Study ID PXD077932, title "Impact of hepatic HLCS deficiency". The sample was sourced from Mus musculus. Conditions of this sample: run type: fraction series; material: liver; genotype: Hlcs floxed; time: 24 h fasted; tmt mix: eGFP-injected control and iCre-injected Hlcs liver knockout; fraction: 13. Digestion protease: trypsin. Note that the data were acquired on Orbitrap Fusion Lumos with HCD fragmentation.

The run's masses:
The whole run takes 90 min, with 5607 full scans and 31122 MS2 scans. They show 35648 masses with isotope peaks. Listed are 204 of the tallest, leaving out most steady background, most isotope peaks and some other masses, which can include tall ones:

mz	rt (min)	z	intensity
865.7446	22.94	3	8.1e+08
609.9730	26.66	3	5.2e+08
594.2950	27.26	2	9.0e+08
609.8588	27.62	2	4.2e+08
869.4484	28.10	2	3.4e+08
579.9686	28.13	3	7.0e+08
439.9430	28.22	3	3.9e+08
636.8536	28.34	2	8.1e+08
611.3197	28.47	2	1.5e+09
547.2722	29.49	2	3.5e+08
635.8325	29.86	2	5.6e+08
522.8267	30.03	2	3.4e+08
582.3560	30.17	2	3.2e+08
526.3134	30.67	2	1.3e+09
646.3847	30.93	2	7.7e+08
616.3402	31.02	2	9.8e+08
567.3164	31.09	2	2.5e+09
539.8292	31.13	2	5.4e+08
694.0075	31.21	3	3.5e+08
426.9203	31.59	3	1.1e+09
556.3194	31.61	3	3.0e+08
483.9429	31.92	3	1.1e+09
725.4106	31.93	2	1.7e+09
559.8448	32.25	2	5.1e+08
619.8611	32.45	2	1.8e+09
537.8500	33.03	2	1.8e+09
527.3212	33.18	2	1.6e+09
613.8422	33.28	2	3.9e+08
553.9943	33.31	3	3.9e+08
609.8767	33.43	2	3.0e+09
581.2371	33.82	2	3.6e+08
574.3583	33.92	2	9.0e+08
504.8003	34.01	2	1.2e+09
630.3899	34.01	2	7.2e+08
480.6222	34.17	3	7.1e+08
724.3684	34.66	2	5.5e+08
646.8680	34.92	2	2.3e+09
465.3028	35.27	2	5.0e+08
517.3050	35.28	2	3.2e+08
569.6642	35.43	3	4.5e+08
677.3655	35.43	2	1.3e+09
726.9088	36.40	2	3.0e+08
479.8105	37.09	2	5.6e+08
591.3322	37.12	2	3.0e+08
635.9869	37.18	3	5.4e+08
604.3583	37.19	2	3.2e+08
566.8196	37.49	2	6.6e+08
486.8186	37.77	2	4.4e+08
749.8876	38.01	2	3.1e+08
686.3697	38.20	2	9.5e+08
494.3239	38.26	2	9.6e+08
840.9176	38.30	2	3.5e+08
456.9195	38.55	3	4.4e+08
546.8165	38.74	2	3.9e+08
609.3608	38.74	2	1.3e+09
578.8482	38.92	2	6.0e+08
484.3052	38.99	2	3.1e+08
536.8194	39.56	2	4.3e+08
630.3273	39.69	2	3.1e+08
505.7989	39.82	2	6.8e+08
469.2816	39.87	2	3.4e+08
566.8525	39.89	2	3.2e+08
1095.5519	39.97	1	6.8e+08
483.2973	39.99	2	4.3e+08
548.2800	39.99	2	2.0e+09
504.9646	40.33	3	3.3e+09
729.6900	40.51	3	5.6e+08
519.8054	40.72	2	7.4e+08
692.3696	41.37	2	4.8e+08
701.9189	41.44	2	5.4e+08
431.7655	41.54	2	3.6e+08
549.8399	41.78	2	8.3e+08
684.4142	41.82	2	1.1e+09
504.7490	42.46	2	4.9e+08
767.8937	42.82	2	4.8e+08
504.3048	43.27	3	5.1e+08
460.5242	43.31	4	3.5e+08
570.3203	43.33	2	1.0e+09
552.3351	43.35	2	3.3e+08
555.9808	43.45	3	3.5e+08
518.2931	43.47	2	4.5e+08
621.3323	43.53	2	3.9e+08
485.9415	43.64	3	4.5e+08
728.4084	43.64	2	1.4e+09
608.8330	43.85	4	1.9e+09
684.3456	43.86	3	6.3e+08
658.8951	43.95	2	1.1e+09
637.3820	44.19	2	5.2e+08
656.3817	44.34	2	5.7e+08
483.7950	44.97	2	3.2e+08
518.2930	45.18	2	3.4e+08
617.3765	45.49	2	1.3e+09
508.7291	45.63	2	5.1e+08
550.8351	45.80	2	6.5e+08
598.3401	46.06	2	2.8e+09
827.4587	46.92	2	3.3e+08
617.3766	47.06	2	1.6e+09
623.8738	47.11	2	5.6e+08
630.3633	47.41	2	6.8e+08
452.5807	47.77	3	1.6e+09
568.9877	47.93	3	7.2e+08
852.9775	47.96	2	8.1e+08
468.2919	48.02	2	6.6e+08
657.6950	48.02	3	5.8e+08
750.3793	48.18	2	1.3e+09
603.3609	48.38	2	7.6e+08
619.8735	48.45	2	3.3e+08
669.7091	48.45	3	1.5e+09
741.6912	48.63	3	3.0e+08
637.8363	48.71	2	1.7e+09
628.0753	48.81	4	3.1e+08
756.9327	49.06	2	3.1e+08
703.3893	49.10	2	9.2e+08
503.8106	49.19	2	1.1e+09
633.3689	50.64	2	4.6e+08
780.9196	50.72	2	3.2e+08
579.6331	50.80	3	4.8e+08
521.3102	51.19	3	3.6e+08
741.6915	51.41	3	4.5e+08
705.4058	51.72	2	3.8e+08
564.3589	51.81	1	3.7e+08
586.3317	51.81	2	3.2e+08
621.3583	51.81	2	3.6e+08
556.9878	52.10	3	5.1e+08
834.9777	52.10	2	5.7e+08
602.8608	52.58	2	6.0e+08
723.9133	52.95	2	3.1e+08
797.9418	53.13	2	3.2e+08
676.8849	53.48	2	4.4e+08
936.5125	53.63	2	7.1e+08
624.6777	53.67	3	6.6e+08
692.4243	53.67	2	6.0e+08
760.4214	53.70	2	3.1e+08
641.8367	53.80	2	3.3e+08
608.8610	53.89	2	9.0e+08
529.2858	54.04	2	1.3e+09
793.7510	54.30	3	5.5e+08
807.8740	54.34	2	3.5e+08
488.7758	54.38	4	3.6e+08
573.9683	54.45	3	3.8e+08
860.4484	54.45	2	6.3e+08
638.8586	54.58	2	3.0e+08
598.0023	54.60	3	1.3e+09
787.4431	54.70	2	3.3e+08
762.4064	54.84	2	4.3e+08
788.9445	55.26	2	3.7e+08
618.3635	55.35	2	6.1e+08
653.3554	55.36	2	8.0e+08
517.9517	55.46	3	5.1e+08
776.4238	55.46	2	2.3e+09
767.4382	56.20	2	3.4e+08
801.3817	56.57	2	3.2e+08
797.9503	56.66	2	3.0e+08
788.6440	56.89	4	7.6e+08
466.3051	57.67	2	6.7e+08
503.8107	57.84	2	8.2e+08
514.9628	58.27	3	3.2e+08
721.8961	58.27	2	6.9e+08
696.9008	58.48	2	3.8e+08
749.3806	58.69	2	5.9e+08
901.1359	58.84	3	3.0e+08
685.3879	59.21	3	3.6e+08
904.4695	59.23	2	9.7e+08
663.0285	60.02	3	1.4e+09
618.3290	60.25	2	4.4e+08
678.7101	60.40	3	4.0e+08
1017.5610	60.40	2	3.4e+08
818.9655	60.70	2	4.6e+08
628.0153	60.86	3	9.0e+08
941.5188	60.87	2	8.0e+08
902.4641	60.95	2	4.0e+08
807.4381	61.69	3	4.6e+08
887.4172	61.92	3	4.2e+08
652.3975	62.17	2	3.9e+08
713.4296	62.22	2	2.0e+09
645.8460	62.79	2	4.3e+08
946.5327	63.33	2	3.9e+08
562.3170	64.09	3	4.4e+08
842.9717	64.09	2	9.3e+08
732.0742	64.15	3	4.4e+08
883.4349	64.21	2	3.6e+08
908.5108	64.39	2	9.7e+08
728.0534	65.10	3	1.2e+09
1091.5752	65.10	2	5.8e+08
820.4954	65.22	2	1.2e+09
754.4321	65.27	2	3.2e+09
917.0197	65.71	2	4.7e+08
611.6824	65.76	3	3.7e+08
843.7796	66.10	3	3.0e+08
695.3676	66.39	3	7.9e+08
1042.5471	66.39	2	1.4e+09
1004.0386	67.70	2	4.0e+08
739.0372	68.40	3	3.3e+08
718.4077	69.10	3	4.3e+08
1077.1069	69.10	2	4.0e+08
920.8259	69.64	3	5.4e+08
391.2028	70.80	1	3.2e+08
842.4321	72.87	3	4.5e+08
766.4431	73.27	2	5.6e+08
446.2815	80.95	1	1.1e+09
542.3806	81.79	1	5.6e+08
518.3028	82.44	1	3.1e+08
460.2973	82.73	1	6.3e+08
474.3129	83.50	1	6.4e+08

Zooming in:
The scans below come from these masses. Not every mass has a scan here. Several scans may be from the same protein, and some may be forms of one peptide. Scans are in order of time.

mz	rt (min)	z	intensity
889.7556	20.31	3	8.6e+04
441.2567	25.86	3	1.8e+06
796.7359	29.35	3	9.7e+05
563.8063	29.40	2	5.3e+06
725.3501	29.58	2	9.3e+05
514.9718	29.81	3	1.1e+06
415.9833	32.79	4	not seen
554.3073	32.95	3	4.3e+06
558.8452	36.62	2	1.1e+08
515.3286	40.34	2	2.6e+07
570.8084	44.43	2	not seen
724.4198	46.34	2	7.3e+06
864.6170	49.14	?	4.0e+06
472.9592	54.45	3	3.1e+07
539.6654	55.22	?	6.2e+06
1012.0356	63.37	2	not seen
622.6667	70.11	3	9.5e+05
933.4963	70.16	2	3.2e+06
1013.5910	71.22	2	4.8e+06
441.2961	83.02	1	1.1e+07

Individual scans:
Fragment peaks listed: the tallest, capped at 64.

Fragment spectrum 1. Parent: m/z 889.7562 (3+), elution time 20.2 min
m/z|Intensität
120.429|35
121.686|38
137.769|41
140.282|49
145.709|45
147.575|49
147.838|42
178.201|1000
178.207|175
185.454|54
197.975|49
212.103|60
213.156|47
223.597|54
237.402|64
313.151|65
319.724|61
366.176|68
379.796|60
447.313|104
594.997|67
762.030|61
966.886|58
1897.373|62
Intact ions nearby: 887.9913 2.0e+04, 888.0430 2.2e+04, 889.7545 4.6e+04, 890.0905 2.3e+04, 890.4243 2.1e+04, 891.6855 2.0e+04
First choice: none found

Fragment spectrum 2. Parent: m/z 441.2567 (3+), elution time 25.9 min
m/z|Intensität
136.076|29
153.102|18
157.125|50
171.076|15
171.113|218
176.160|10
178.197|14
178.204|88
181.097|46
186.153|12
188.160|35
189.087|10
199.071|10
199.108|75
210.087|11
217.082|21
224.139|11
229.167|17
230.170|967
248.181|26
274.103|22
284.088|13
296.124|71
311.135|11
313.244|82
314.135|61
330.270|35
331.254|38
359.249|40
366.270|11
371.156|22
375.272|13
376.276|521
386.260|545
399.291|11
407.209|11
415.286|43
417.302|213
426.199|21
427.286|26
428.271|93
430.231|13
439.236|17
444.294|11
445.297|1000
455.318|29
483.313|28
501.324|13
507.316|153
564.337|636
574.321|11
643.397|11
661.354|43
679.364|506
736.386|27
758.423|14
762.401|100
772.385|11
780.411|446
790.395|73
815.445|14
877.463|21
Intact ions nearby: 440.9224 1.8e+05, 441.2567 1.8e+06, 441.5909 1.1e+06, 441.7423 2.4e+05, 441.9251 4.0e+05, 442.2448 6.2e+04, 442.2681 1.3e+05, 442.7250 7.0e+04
First choice: SK(tmt)PTDGMK(tmt)
Match probability: 0.99
Interpreted peaks: y1 (376.28), y2 (507.32), y3 (564.34), y4 (679.36), y5 (780.41), y6 (877.46), y6^2+ (439.24), b2 (445.30), b4 (643.40), b5 (758.42), b6 (815.45), y1-NH3 (359.25), y4-H2O (661.35), y5-H2O (762.40), y6-H2O^2+ (430.23), b2-H2O (427.29), b2-NH3 (428.27), a2 (417.30), internal PT-CO (171.11), internal PT-H2O (181.10), internal TD-CO (189.09), internal TD-H2O (199.07), internal PT (199.11), internal TD (217.08), internal TDG (274.10), internal PTD-H2O (296.12), internal PTD (314.14), internal PTDG (371.16), internal K(tmt)P (455.32), intact tag (230.17)

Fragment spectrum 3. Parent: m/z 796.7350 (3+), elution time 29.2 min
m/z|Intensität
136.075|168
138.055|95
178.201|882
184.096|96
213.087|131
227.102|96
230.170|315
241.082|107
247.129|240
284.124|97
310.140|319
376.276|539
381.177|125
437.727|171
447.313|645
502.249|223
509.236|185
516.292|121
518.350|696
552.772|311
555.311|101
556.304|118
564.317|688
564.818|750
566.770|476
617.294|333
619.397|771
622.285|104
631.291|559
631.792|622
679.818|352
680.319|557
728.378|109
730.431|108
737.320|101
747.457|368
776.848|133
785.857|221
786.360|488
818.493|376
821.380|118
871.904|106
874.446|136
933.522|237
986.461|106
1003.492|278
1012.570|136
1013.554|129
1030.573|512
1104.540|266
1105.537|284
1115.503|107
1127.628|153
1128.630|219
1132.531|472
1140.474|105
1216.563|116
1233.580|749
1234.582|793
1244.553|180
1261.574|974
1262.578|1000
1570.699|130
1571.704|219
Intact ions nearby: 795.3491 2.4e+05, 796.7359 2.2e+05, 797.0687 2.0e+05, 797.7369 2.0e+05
First choice: (tmt)-RTEEEEEEPPDAQTAAK(tmt)
Match probability: 0.99
Interpreted peaks: y1 (376.28), y2 (447.31), y3 (518.35), y4 (619.40), y5 (747.46), y6 (818.49), y7 (933.52), y8 (1030.57), y9 (1127.63), y9^2+ (564.32), b5 (874.45), b5^2+ (437.73), b6 (1003.49), b6^2+ (502.25), b7 (1132.53), b7^2+ (566.77), b8 (1261.57), b8^2+ (631.29), b9^2+ (679.82), b11 (1570.70), b11^2+ (785.86), b12^2+ (821.38), y5-NH3 (730.43), y8-H2O (1012.57), y8-NH3 (1013.55), y9-H2O^2+ (555.31), b4-NH3 (728.38), b6-NH3 (986.46), b7-NH3 (1115.50), b8-NH3 (1244.55), b8-H2O^2+ (622.29), b11-H2O^2+ (776.85), a7 (1104.54), a8 (1233.58), internal PD (213.09), internal EP (227.10), internal PDA (284.12), internal PPD (310.14), internal PPDA (381.18), internal PPDAQ (509.24), intact tag (230.17), y9^2+ M+1 (564.82), b8^2+ M+1 (631.79), b9^2+ M+1 (680.32), a7 M+1 (1105.54), a8 M+1 (1234.58), b8 M+1 (1262.58), b11 M+1 (1571.70)

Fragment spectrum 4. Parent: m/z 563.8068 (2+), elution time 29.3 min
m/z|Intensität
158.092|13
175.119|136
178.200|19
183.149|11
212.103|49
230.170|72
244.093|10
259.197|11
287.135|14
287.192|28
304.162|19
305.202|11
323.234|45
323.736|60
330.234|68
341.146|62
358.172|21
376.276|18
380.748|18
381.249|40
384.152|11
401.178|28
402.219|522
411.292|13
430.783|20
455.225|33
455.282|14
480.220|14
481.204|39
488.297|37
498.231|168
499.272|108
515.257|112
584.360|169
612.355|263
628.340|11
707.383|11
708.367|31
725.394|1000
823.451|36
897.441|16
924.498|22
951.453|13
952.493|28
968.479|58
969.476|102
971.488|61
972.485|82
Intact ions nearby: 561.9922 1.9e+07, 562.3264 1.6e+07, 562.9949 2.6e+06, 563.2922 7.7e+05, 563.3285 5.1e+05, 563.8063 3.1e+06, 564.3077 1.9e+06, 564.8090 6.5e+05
First choice: (tmt)-GDPIPNER
Match probability: 0.99
Interpreted peaks: y1 (175.12), y2 (304.16), y4 (515.26), y5 (628.34), y6 (725.39), b1 (287.19), b2 (402.22), b3 (499.27), b4 (612.36), b6 (823.45), b7 (952.49), y1-NH3 (158.09), y2-NH3 (287.14), y3-NH3 (401.18), y4-NH3 (498.23), y6-H2O (707.38), y6-NH3 (708.37), a1 (259.20), a4 (584.36), a7 (924.50), internal PN (212.10), internal NE (244.09), internal PNE (341.15), intact tag (230.17)

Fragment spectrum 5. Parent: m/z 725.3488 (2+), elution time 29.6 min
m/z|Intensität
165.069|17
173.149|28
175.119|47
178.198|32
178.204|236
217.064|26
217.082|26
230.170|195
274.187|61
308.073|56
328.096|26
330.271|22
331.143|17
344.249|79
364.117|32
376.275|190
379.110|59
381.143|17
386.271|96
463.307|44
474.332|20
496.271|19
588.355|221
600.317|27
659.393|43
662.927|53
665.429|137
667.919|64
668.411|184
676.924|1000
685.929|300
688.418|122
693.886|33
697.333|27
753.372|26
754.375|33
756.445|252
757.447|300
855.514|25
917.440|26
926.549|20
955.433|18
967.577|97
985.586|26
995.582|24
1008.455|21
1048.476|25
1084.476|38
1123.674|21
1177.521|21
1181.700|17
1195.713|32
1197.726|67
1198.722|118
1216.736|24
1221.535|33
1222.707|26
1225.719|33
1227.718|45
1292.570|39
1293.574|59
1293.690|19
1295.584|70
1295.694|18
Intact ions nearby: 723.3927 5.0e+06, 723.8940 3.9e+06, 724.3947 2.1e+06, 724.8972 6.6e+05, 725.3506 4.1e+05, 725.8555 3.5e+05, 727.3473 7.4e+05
First choice: unassigned

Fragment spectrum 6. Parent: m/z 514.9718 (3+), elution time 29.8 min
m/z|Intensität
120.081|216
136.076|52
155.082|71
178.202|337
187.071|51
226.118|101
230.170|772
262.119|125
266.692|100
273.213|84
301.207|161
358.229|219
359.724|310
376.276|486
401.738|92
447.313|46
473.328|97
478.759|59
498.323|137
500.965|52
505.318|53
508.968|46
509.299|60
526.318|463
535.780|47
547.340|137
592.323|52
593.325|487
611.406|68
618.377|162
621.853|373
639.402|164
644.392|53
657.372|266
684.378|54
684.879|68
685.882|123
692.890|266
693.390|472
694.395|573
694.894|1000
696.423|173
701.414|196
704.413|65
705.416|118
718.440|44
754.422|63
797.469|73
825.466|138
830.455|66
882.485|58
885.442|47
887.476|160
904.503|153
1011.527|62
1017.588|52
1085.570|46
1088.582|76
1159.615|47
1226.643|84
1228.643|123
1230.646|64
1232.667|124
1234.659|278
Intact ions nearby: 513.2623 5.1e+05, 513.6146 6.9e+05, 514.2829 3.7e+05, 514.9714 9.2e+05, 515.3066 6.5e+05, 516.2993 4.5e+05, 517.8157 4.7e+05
First choice: (tmt)-AGPALGEGERK(tmt)
Match probability: 0.99
Interpreted peaks: y1 (376.28), y2^2+ (266.69), y4 (718.44), y4^2+ (359.72), y6 (904.50), y7 (1017.59), y7^2+ (509.30), y10^2+ (621.85), b1 (301.21), b2 (358.23), b4 (526.32), b5 (639.40), b6 (696.42), b7 (825.47), b8 (882.49), b9 (1011.53), y3-NH3 (644.39), y4-NH3 (701.41), y5-NH3 (830.46), y6-NH3 (887.48), a1 (273.21), a4 (498.32), a5 (611.41), a7 (797.47), precursor-H2O^3+ (508.97), internal GPA (226.12), intact tag (230.17)

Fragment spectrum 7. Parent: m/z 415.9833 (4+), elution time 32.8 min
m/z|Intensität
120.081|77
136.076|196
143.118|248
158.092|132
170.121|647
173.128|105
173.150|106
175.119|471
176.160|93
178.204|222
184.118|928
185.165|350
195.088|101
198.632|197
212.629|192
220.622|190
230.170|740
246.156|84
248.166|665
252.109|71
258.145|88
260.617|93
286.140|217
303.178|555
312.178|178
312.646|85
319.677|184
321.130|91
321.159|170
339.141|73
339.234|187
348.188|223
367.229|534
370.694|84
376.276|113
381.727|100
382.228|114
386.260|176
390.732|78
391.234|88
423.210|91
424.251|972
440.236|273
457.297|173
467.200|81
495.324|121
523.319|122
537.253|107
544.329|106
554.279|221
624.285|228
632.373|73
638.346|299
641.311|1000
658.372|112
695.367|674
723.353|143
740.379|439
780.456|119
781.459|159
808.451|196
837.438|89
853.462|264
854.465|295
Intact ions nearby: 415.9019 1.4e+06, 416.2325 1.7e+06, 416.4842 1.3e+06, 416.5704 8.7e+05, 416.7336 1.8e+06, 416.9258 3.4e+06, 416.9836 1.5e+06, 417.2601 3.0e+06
First choice: (tmt)-HGVDGILVSNHGAR
Match probability: 0.99
Interpreted peaks: y1 (175.12), y2 (246.16), y3 (303.18), y4 (440.24), y4^2+ (220.62), y5 (554.28), y6 (641.31), y6^2+ (321.16), y7 (740.38), y7^2+ (370.69), y8 (853.46), b1 (367.23), b1^2+ (184.12), b2 (424.25), b2^2+ (212.63), b3 (523.32), b4 (638.35), b4^2+ (319.68), b5 (695.37), b5^2+ (348.19), b6 (808.45), y1-NH3 (158.09), y4-NH3 (423.21), y5-NH3 (537.25), y6-NH3 (624.29), y6-NH3^2+ (312.65), y7-NH3 (723.35), a1 (339.23), a3 (495.32), a6 (780.46), internal HG (195.09), internal NH (252.11), internal DGI (286.14), internal SNH-H2O (321.13), internal SNH (339.14), intact tag (230.17)

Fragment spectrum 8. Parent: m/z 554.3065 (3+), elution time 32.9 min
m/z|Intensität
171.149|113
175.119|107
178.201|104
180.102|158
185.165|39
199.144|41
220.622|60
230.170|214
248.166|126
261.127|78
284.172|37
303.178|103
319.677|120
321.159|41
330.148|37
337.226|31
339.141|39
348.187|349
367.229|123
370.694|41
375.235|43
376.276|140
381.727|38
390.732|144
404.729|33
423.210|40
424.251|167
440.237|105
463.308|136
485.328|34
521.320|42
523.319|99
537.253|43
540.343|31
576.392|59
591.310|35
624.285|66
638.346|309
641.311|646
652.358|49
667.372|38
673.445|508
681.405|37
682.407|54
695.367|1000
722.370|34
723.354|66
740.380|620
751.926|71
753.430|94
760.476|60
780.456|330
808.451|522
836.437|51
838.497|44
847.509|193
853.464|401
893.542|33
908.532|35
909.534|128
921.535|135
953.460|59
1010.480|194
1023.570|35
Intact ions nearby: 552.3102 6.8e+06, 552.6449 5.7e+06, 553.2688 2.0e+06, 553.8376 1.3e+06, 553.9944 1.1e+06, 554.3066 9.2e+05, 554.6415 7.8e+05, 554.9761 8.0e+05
The same neutral mass as scan 7, at another charge and at about the same time. The peaks in common include that scan's y3, y4, y4^2+, y6, y6^2+, y7, y7^2+ and y8.
First choice: (tmt)-HGVDGILVSNHGAR
Match probability: 0.99
Interpreted peaks: y1 (175.12), y3 (303.18), y4 (440.24), y4^2+ (220.62), y6 (641.31), y6^2+ (321.16), y7 (740.38), y7^2+ (370.69), y8 (853.46), y10 (1023.57), b1 (367.23), b2 (424.25), b3 (523.32), b4 (638.35), b4^2+ (319.68), b5 (695.37), b5^2+ (348.19), b6 (808.45), b6^2+ (404.73), b7 (921.54), y4-NH3 (423.21), y5-NH3 (537.25), y6-NH3 (624.29), y7-H2O (722.37), y7-NH3 (723.35), y8-NH3 (836.44), a5 (667.37), a6 (780.46), a7 (893.54), internal SNH (339.14), intact tag (230.17)

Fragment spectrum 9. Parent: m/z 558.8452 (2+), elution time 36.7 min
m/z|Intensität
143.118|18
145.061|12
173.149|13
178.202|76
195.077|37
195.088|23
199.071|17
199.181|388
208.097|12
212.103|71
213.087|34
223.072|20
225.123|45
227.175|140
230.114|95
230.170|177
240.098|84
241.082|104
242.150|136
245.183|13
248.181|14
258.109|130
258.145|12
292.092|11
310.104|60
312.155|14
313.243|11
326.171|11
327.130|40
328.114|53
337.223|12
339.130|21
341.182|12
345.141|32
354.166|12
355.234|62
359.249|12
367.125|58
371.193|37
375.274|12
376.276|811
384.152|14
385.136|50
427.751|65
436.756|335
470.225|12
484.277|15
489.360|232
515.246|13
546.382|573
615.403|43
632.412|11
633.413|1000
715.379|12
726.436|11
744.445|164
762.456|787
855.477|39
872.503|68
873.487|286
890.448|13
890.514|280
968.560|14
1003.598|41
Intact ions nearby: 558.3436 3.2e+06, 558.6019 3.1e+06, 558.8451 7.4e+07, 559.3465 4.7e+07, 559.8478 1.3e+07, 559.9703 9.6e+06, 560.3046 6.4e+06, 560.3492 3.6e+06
First choice: ILQESGLK(tmt)
Match probability: 0.50
Other candidates: LIQESGLK(tmt) 0.50
Leucine and isoleucine cannot be told apart here.
Interpreted peaks for the first candidate: y1 (376.28), y2 (489.36), y3 (546.38), y4 (633.41), y5 (762.46), y6 (890.51), y7 (1003.60), b2 (227.18), b3 (355.23), b4 (484.28), y1-NH3 (359.25), y4-H2O (615.40), y5-H2O (744.45), y6-H2O (872.50), y6-NH3 (873.49), y6-H2O^2+ (436.76), b3-H2O (337.22), a2 (199.18), internal SG (145.06), internal QE-CO (230.11), internal QE-H2O (240.10), internal LQ (242.15), internal QE (258.11), internal SGL (258.15), internal QES-H2O (327.13), internal QES (345.14), internal LQE (371.19), intact tag (230.17)

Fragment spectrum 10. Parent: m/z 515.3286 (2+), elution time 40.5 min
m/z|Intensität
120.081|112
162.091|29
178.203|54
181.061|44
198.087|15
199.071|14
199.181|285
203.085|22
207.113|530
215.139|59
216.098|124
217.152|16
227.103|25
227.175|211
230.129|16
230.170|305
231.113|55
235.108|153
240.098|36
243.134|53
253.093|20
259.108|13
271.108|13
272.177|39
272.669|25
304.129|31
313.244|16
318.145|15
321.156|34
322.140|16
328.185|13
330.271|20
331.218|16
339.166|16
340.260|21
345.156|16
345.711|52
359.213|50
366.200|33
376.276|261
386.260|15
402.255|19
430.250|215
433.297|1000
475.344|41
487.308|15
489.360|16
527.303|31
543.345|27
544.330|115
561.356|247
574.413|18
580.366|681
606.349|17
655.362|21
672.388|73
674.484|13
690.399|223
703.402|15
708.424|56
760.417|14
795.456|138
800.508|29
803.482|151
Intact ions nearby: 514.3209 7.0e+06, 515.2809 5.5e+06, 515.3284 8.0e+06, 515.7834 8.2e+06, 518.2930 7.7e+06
First choice: LLLEQGK(tmt)
Match probability: 0.65
Other candidates: ILLEQGK(tmt) 0.35
Leucine and isoleucine cannot be told apart here.
Interpreted peaks for the first candidate: y1 (376.28), y2 (433.30), y3 (561.36), y4 (690.40), y5 (803.48), b2 (227.18), b3 (340.26), y3-H2O (543.35), y3-NH3 (544.33), y4-H2O (672.39), a2 (199.18), internal LE-CO (215.14), internal LE (243.13), intact tag (230.17)

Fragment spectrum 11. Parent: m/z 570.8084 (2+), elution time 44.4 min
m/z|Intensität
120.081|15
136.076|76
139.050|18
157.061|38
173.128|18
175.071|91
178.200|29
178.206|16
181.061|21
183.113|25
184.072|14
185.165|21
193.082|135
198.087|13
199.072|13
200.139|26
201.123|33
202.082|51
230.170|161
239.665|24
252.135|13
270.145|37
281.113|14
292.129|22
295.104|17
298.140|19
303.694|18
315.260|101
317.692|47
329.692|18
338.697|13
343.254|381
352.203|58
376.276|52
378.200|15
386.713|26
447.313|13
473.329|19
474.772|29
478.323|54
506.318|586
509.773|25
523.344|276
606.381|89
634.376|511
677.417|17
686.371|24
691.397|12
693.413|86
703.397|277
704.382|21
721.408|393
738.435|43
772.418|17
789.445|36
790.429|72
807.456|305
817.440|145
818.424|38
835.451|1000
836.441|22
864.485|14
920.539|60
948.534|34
First choice: (tmt)-IYQSNISS
Match probability: 0.95
Interpreted peaks: y2 (193.08), b1 (343.25), b2 (506.32), b3 (634.38), b4 (721.41), b5 (835.45), b6 (948.53), y2-H2O (175.07), b4-H2O (703.40), b4-NH3 (704.38), b5-H2O (817.44), b5-NH3 (818.42), a1 (315.26), a2 (478.32), a3 (606.38), a4 (693.41), a5 (807.46), a6 (920.54), internal IS-CO (173.13), internal IS-H2O (183.11), internal SN-H2O (184.07), internal IS (201.12), internal SN (202.08), internal YQ (292.13), imm Y (136.08), intact tag (230.17)

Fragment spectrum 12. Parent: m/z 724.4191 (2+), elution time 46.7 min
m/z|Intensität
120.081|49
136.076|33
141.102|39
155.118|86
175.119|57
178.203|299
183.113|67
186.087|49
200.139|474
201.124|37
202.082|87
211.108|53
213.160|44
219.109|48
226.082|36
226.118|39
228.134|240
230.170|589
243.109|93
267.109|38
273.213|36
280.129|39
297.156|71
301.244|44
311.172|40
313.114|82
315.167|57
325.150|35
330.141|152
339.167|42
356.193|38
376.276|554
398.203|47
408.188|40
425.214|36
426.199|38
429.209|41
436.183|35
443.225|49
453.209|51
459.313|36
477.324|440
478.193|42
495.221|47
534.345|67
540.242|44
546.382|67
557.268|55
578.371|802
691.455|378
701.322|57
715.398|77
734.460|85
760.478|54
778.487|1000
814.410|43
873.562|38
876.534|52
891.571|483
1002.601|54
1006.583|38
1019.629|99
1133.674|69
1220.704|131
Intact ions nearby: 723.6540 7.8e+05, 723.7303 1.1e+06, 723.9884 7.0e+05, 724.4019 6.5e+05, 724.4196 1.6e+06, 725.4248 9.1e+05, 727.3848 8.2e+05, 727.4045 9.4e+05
First choice: NISNQLSITTK(tmt)
Match probability: 0.99
Interpreted peaks: y1 (376.28), y2 (477.32), y3 (578.37), y4 (691.46), y5 (778.49), y6 (891.57), y7 (1019.63), y8 (1133.67), y9 (1220.70), b2 (228.13), b3 (315.17), b4 (429.21), b5 (557.27), y2-H2O (459.31), y5-H2O (760.48), y6-H2O (873.56), y7-NH3 (1002.60), b2-NH3 (211.11), b3-H2O (297.16), b5-NH3 (540.24), a2 (200.14), internal IS-H2O (183.11), internal IS (201.12), internal SN (202.08), internal NQ (243.11), internal SNQ (330.14), internal NQL (356.19), internal ISNQ (443.23), intact tag (230.17)

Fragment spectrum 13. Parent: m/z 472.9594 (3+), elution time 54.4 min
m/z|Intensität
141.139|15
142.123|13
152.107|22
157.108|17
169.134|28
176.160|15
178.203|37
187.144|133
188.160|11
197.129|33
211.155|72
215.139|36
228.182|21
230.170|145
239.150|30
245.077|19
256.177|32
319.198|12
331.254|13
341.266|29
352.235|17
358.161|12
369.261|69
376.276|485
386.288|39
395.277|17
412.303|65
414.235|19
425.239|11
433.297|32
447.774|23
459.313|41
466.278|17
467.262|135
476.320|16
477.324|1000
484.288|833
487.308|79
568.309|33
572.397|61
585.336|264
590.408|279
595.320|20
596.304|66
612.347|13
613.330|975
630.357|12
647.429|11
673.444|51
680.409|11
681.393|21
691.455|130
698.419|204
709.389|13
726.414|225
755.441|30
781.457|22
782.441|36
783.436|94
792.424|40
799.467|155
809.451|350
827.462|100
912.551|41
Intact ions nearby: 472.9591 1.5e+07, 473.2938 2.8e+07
First choice: RVLDELTLTK(tmt)
Match probability: 0.99
Interpreted peaks: y1 (376.28), y2 (477.32), y3 (590.41), y4 (691.46), b2 (256.18), b3 (369.26), b4 (484.29), b5 (613.33), b6 (726.41), b7 (827.46), b7^2+ (414.24), y2-H2O (459.31), y3-H2O (572.40), y4-H2O (673.44), b2-NH3 (239.15), b3-NH3 (352.24), b4-H2O (466.28), b4-NH3 (467.26), b5-H2O (595.32), b5-NH3 (596.30), b6-NH3 (709.39), b7-H2O (809.45), a2 (228.18), a3 (341.27), a5 (585.34), a6 (698.42), a7 (799.47), internal LT-CO (187.14), internal LT-H2O (197.13), internal LT (215.14), internal DE (245.08), internal LDE (358.16), intact tag (230.17)

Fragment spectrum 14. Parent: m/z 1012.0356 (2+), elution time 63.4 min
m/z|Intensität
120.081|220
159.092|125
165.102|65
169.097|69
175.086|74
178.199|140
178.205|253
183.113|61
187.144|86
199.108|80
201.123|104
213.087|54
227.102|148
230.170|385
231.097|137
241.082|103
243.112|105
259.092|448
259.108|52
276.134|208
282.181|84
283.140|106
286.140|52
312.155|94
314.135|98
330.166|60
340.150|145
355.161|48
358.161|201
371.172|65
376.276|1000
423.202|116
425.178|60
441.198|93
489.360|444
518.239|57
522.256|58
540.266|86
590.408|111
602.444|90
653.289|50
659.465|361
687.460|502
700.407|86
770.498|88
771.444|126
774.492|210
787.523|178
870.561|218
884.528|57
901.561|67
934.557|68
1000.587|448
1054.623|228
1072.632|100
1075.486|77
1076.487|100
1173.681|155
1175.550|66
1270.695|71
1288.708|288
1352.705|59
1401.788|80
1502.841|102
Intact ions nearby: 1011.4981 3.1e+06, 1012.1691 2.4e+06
First choice: no reliable match

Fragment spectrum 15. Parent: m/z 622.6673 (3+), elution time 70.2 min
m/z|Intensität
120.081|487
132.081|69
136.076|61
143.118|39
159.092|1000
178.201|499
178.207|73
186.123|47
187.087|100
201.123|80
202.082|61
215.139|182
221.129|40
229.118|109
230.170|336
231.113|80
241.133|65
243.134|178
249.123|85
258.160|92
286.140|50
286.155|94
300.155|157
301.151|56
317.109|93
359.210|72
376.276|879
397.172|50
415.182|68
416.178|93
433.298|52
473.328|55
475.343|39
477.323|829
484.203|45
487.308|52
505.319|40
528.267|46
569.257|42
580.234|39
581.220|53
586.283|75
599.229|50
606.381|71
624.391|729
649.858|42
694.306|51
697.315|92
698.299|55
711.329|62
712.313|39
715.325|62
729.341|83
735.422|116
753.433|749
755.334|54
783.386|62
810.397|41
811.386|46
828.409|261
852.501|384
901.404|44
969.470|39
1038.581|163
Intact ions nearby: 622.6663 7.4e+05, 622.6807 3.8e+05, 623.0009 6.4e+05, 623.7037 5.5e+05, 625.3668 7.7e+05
First choice: IEGLDSNVWVEFTK(tmt)
Match probability: 0.98
Interpreted peaks: y1 (376.28), y2 (477.32), y3 (624.39), y4 (753.43), y5 (852.50), y6 (1038.58), b2 (243.13), b3 (300.16), b5 (528.27), b7 (729.34), b8 (828.41), y3-H2O (606.38), y4-H2O (735.42), b7-H2O (711.33), b7-NH3 (712.31), b8-H2O (810.40), b8-NH3 (811.39), a2 (215.14), internal LD-CO (201.12), internal SN (202.08), internal FT-CO (221.13), internal LD (229.12), internal FT-H2O (231.11), internal FT (249.12), internal VW-CO (258.16), internal GLD (286.14), internal VW (286.16), internal SNV (301.15), internal DSN (317.11), internal EGLD (415.18), internal DSNV (416.18), imm F (120.08), imm W (159.09), intact tag (230.17)

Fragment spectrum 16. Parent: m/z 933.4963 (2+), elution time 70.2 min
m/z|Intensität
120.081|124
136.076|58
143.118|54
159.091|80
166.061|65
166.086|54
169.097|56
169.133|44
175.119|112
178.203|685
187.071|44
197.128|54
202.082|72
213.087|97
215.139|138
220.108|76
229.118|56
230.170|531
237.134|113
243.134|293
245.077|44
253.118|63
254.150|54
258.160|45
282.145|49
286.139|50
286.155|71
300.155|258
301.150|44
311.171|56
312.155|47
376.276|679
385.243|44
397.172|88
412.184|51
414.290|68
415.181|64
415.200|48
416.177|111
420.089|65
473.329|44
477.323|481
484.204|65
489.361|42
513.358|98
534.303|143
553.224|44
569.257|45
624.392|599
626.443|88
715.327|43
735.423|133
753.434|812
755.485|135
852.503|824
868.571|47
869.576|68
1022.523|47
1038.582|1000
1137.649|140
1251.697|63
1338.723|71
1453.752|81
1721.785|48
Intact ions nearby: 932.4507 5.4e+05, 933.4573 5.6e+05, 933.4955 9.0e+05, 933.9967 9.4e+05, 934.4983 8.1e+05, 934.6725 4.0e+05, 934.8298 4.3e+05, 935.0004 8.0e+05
The same neutral mass as scan 15, in a different charge state and at about the same time. Recurring here: scan 15's b2, b3, y1, y2, y3, y4, y5 and y6.
First choice: IEGLDSNVWVEFTK(tmt)
Match probability: 0.99
Interpreted peaks: y1 (376.28), y2 (477.32), y3 (624.39), y4 (753.43), y5 (852.50), y6 (1038.58), y7 (1137.65), y8 (1251.70), y9 (1338.72), y10 (1453.75), b2 (243.13), b3 (300.16), y4-H2O (735.42), b3-H2O (282.15), a2 (215.14), internal EG (187.07), internal SN (202.08), internal LD (229.12), internal VW-CO (258.16), internal GLD (286.14), internal VW (286.16), internal SNV (301.15), internal EGLD (415.18), internal WVE (415.20), internal DSNV (416.18), imm F (120.08), imm W (159.09), intact tag (230.17)

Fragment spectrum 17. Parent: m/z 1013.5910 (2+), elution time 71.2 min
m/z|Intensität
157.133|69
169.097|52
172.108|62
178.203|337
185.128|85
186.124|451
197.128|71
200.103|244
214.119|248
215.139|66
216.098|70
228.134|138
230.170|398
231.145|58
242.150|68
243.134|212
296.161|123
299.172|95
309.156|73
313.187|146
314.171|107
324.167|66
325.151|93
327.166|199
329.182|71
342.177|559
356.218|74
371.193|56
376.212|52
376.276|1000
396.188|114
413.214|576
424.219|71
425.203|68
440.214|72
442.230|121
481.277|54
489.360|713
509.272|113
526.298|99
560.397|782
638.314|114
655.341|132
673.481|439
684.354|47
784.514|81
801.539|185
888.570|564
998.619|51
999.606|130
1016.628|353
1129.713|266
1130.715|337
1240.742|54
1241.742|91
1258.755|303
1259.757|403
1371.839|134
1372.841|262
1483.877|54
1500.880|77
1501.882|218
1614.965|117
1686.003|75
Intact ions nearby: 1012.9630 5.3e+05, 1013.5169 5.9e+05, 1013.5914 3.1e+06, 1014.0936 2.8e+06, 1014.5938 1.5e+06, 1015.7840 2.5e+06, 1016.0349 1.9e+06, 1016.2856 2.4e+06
First choice: NVQALEIELQSQLALK(tmt)
Match probability: 0.99
Interpreted peaks: y1 (376.28), y2 (489.36), y3 (560.40), y4 (673.48), y5 (801.54), y6 (888.57), y7 (1016.63), y8 (1129.71), y9 (1258.76), y10 (1371.84), y11 (1500.88), b2 (214.12), b3 (342.18), b4 (413.21), b5 (526.30), b6 (655.34), y5-NH3 (784.51), y7-H2O (998.62), y7-NH3 (999.61), y9-H2O (1240.74), b3-H2O (324.17), b3-NH3 (325.15), b4-NH3 (396.19), b5-NH3 (509.27), b6-NH3 (638.31), a2 (186.12), internal AL-CO (157.13), internal QA-CO (172.11), internal AL (185.13), internal QA (200.10), internal LE-CO (215.14), internal QS (216.10), internal VQ (228.13), internal LQ (242.15), internal LE (243.13), internal ALE-H2O (296.16), internal VQA (299.17), internal QAL (313.19), internal ALE (314.17), internal LQS (329.18), internal LEI (356.22), internal ELQ (371.19), internal QALE (442.23), intact tag (230.17), y8 M+1 (1130.72), y9 M+1 (1259.76)

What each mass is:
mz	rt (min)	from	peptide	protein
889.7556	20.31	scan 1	not assigned	-
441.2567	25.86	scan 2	SK(tmt)PTDGMK(tmt)	Kyat3
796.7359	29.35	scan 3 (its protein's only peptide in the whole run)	(tmt)-RTEEEEEEPPDAQTAAK(tmt)	Rgs10 (rests on one peptide)
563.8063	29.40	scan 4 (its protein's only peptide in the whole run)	(tmt)-GDPIPNER	Mug2 (rests on one peptide)
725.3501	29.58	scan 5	not assigned	-
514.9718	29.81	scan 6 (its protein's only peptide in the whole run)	(tmt)-AGPALGEGERK(tmt)	Srrt (rests on one peptide)
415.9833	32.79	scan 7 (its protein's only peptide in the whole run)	(tmt)-HGVDGILVSNHGAR	Hao1 (rests on one peptide)
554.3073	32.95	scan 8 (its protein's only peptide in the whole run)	(tmt)-HGVDGILVSNHGAR	Hao1 (rests on one peptide)
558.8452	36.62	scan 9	ILQESGLK(tmt) (I or L uncertain)	Blvrb
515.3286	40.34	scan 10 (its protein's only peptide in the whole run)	LLLEQGK(tmt) (I or L uncertain)	Cs (or a close relative) (rests on one peptide)
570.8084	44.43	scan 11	(tmt)-IYQSNISS	Scrn3
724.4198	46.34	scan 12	NISNQLSITTK(tmt)	Scrn3
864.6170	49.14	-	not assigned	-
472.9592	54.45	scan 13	RVLDELTLTK(tmt)	KRT10 of Homo sapiens (or a close relative), a contaminant
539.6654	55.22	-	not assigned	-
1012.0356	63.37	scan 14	not assigned	-
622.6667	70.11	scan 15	IEGLDSNVWVEFTK(tmt)	Kyat3
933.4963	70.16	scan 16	IEGLDSNVWVEFTK(tmt)	Kyat3
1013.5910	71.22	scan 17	NVQALEIELQSQLALK(tmt)	KRT10 of Homo sapiens (or a close relative), a contaminant
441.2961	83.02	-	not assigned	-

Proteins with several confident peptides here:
- Scans 2, 15 and 16: 2 peptides of Kynurenine--oxoglutarate transaminase 3 (Kyat3, Q71RI9). These scans cover residues 46-59 and 181-188 of its 455 residues.
- Scans 11 and 12: 2 peptides of Secernin-3 (Scrn3, Q3TMH2). These scans cover residues 183-193 and 411-418 of its 418 residues.
- Scans 13 and 17: 2 peptides of Keratin, type I cytoskeletal 10 (KRT10, P13645, Homo sapiens), a common contaminant. These scans cover residues 257-266 and 371-386 of its 584 residues.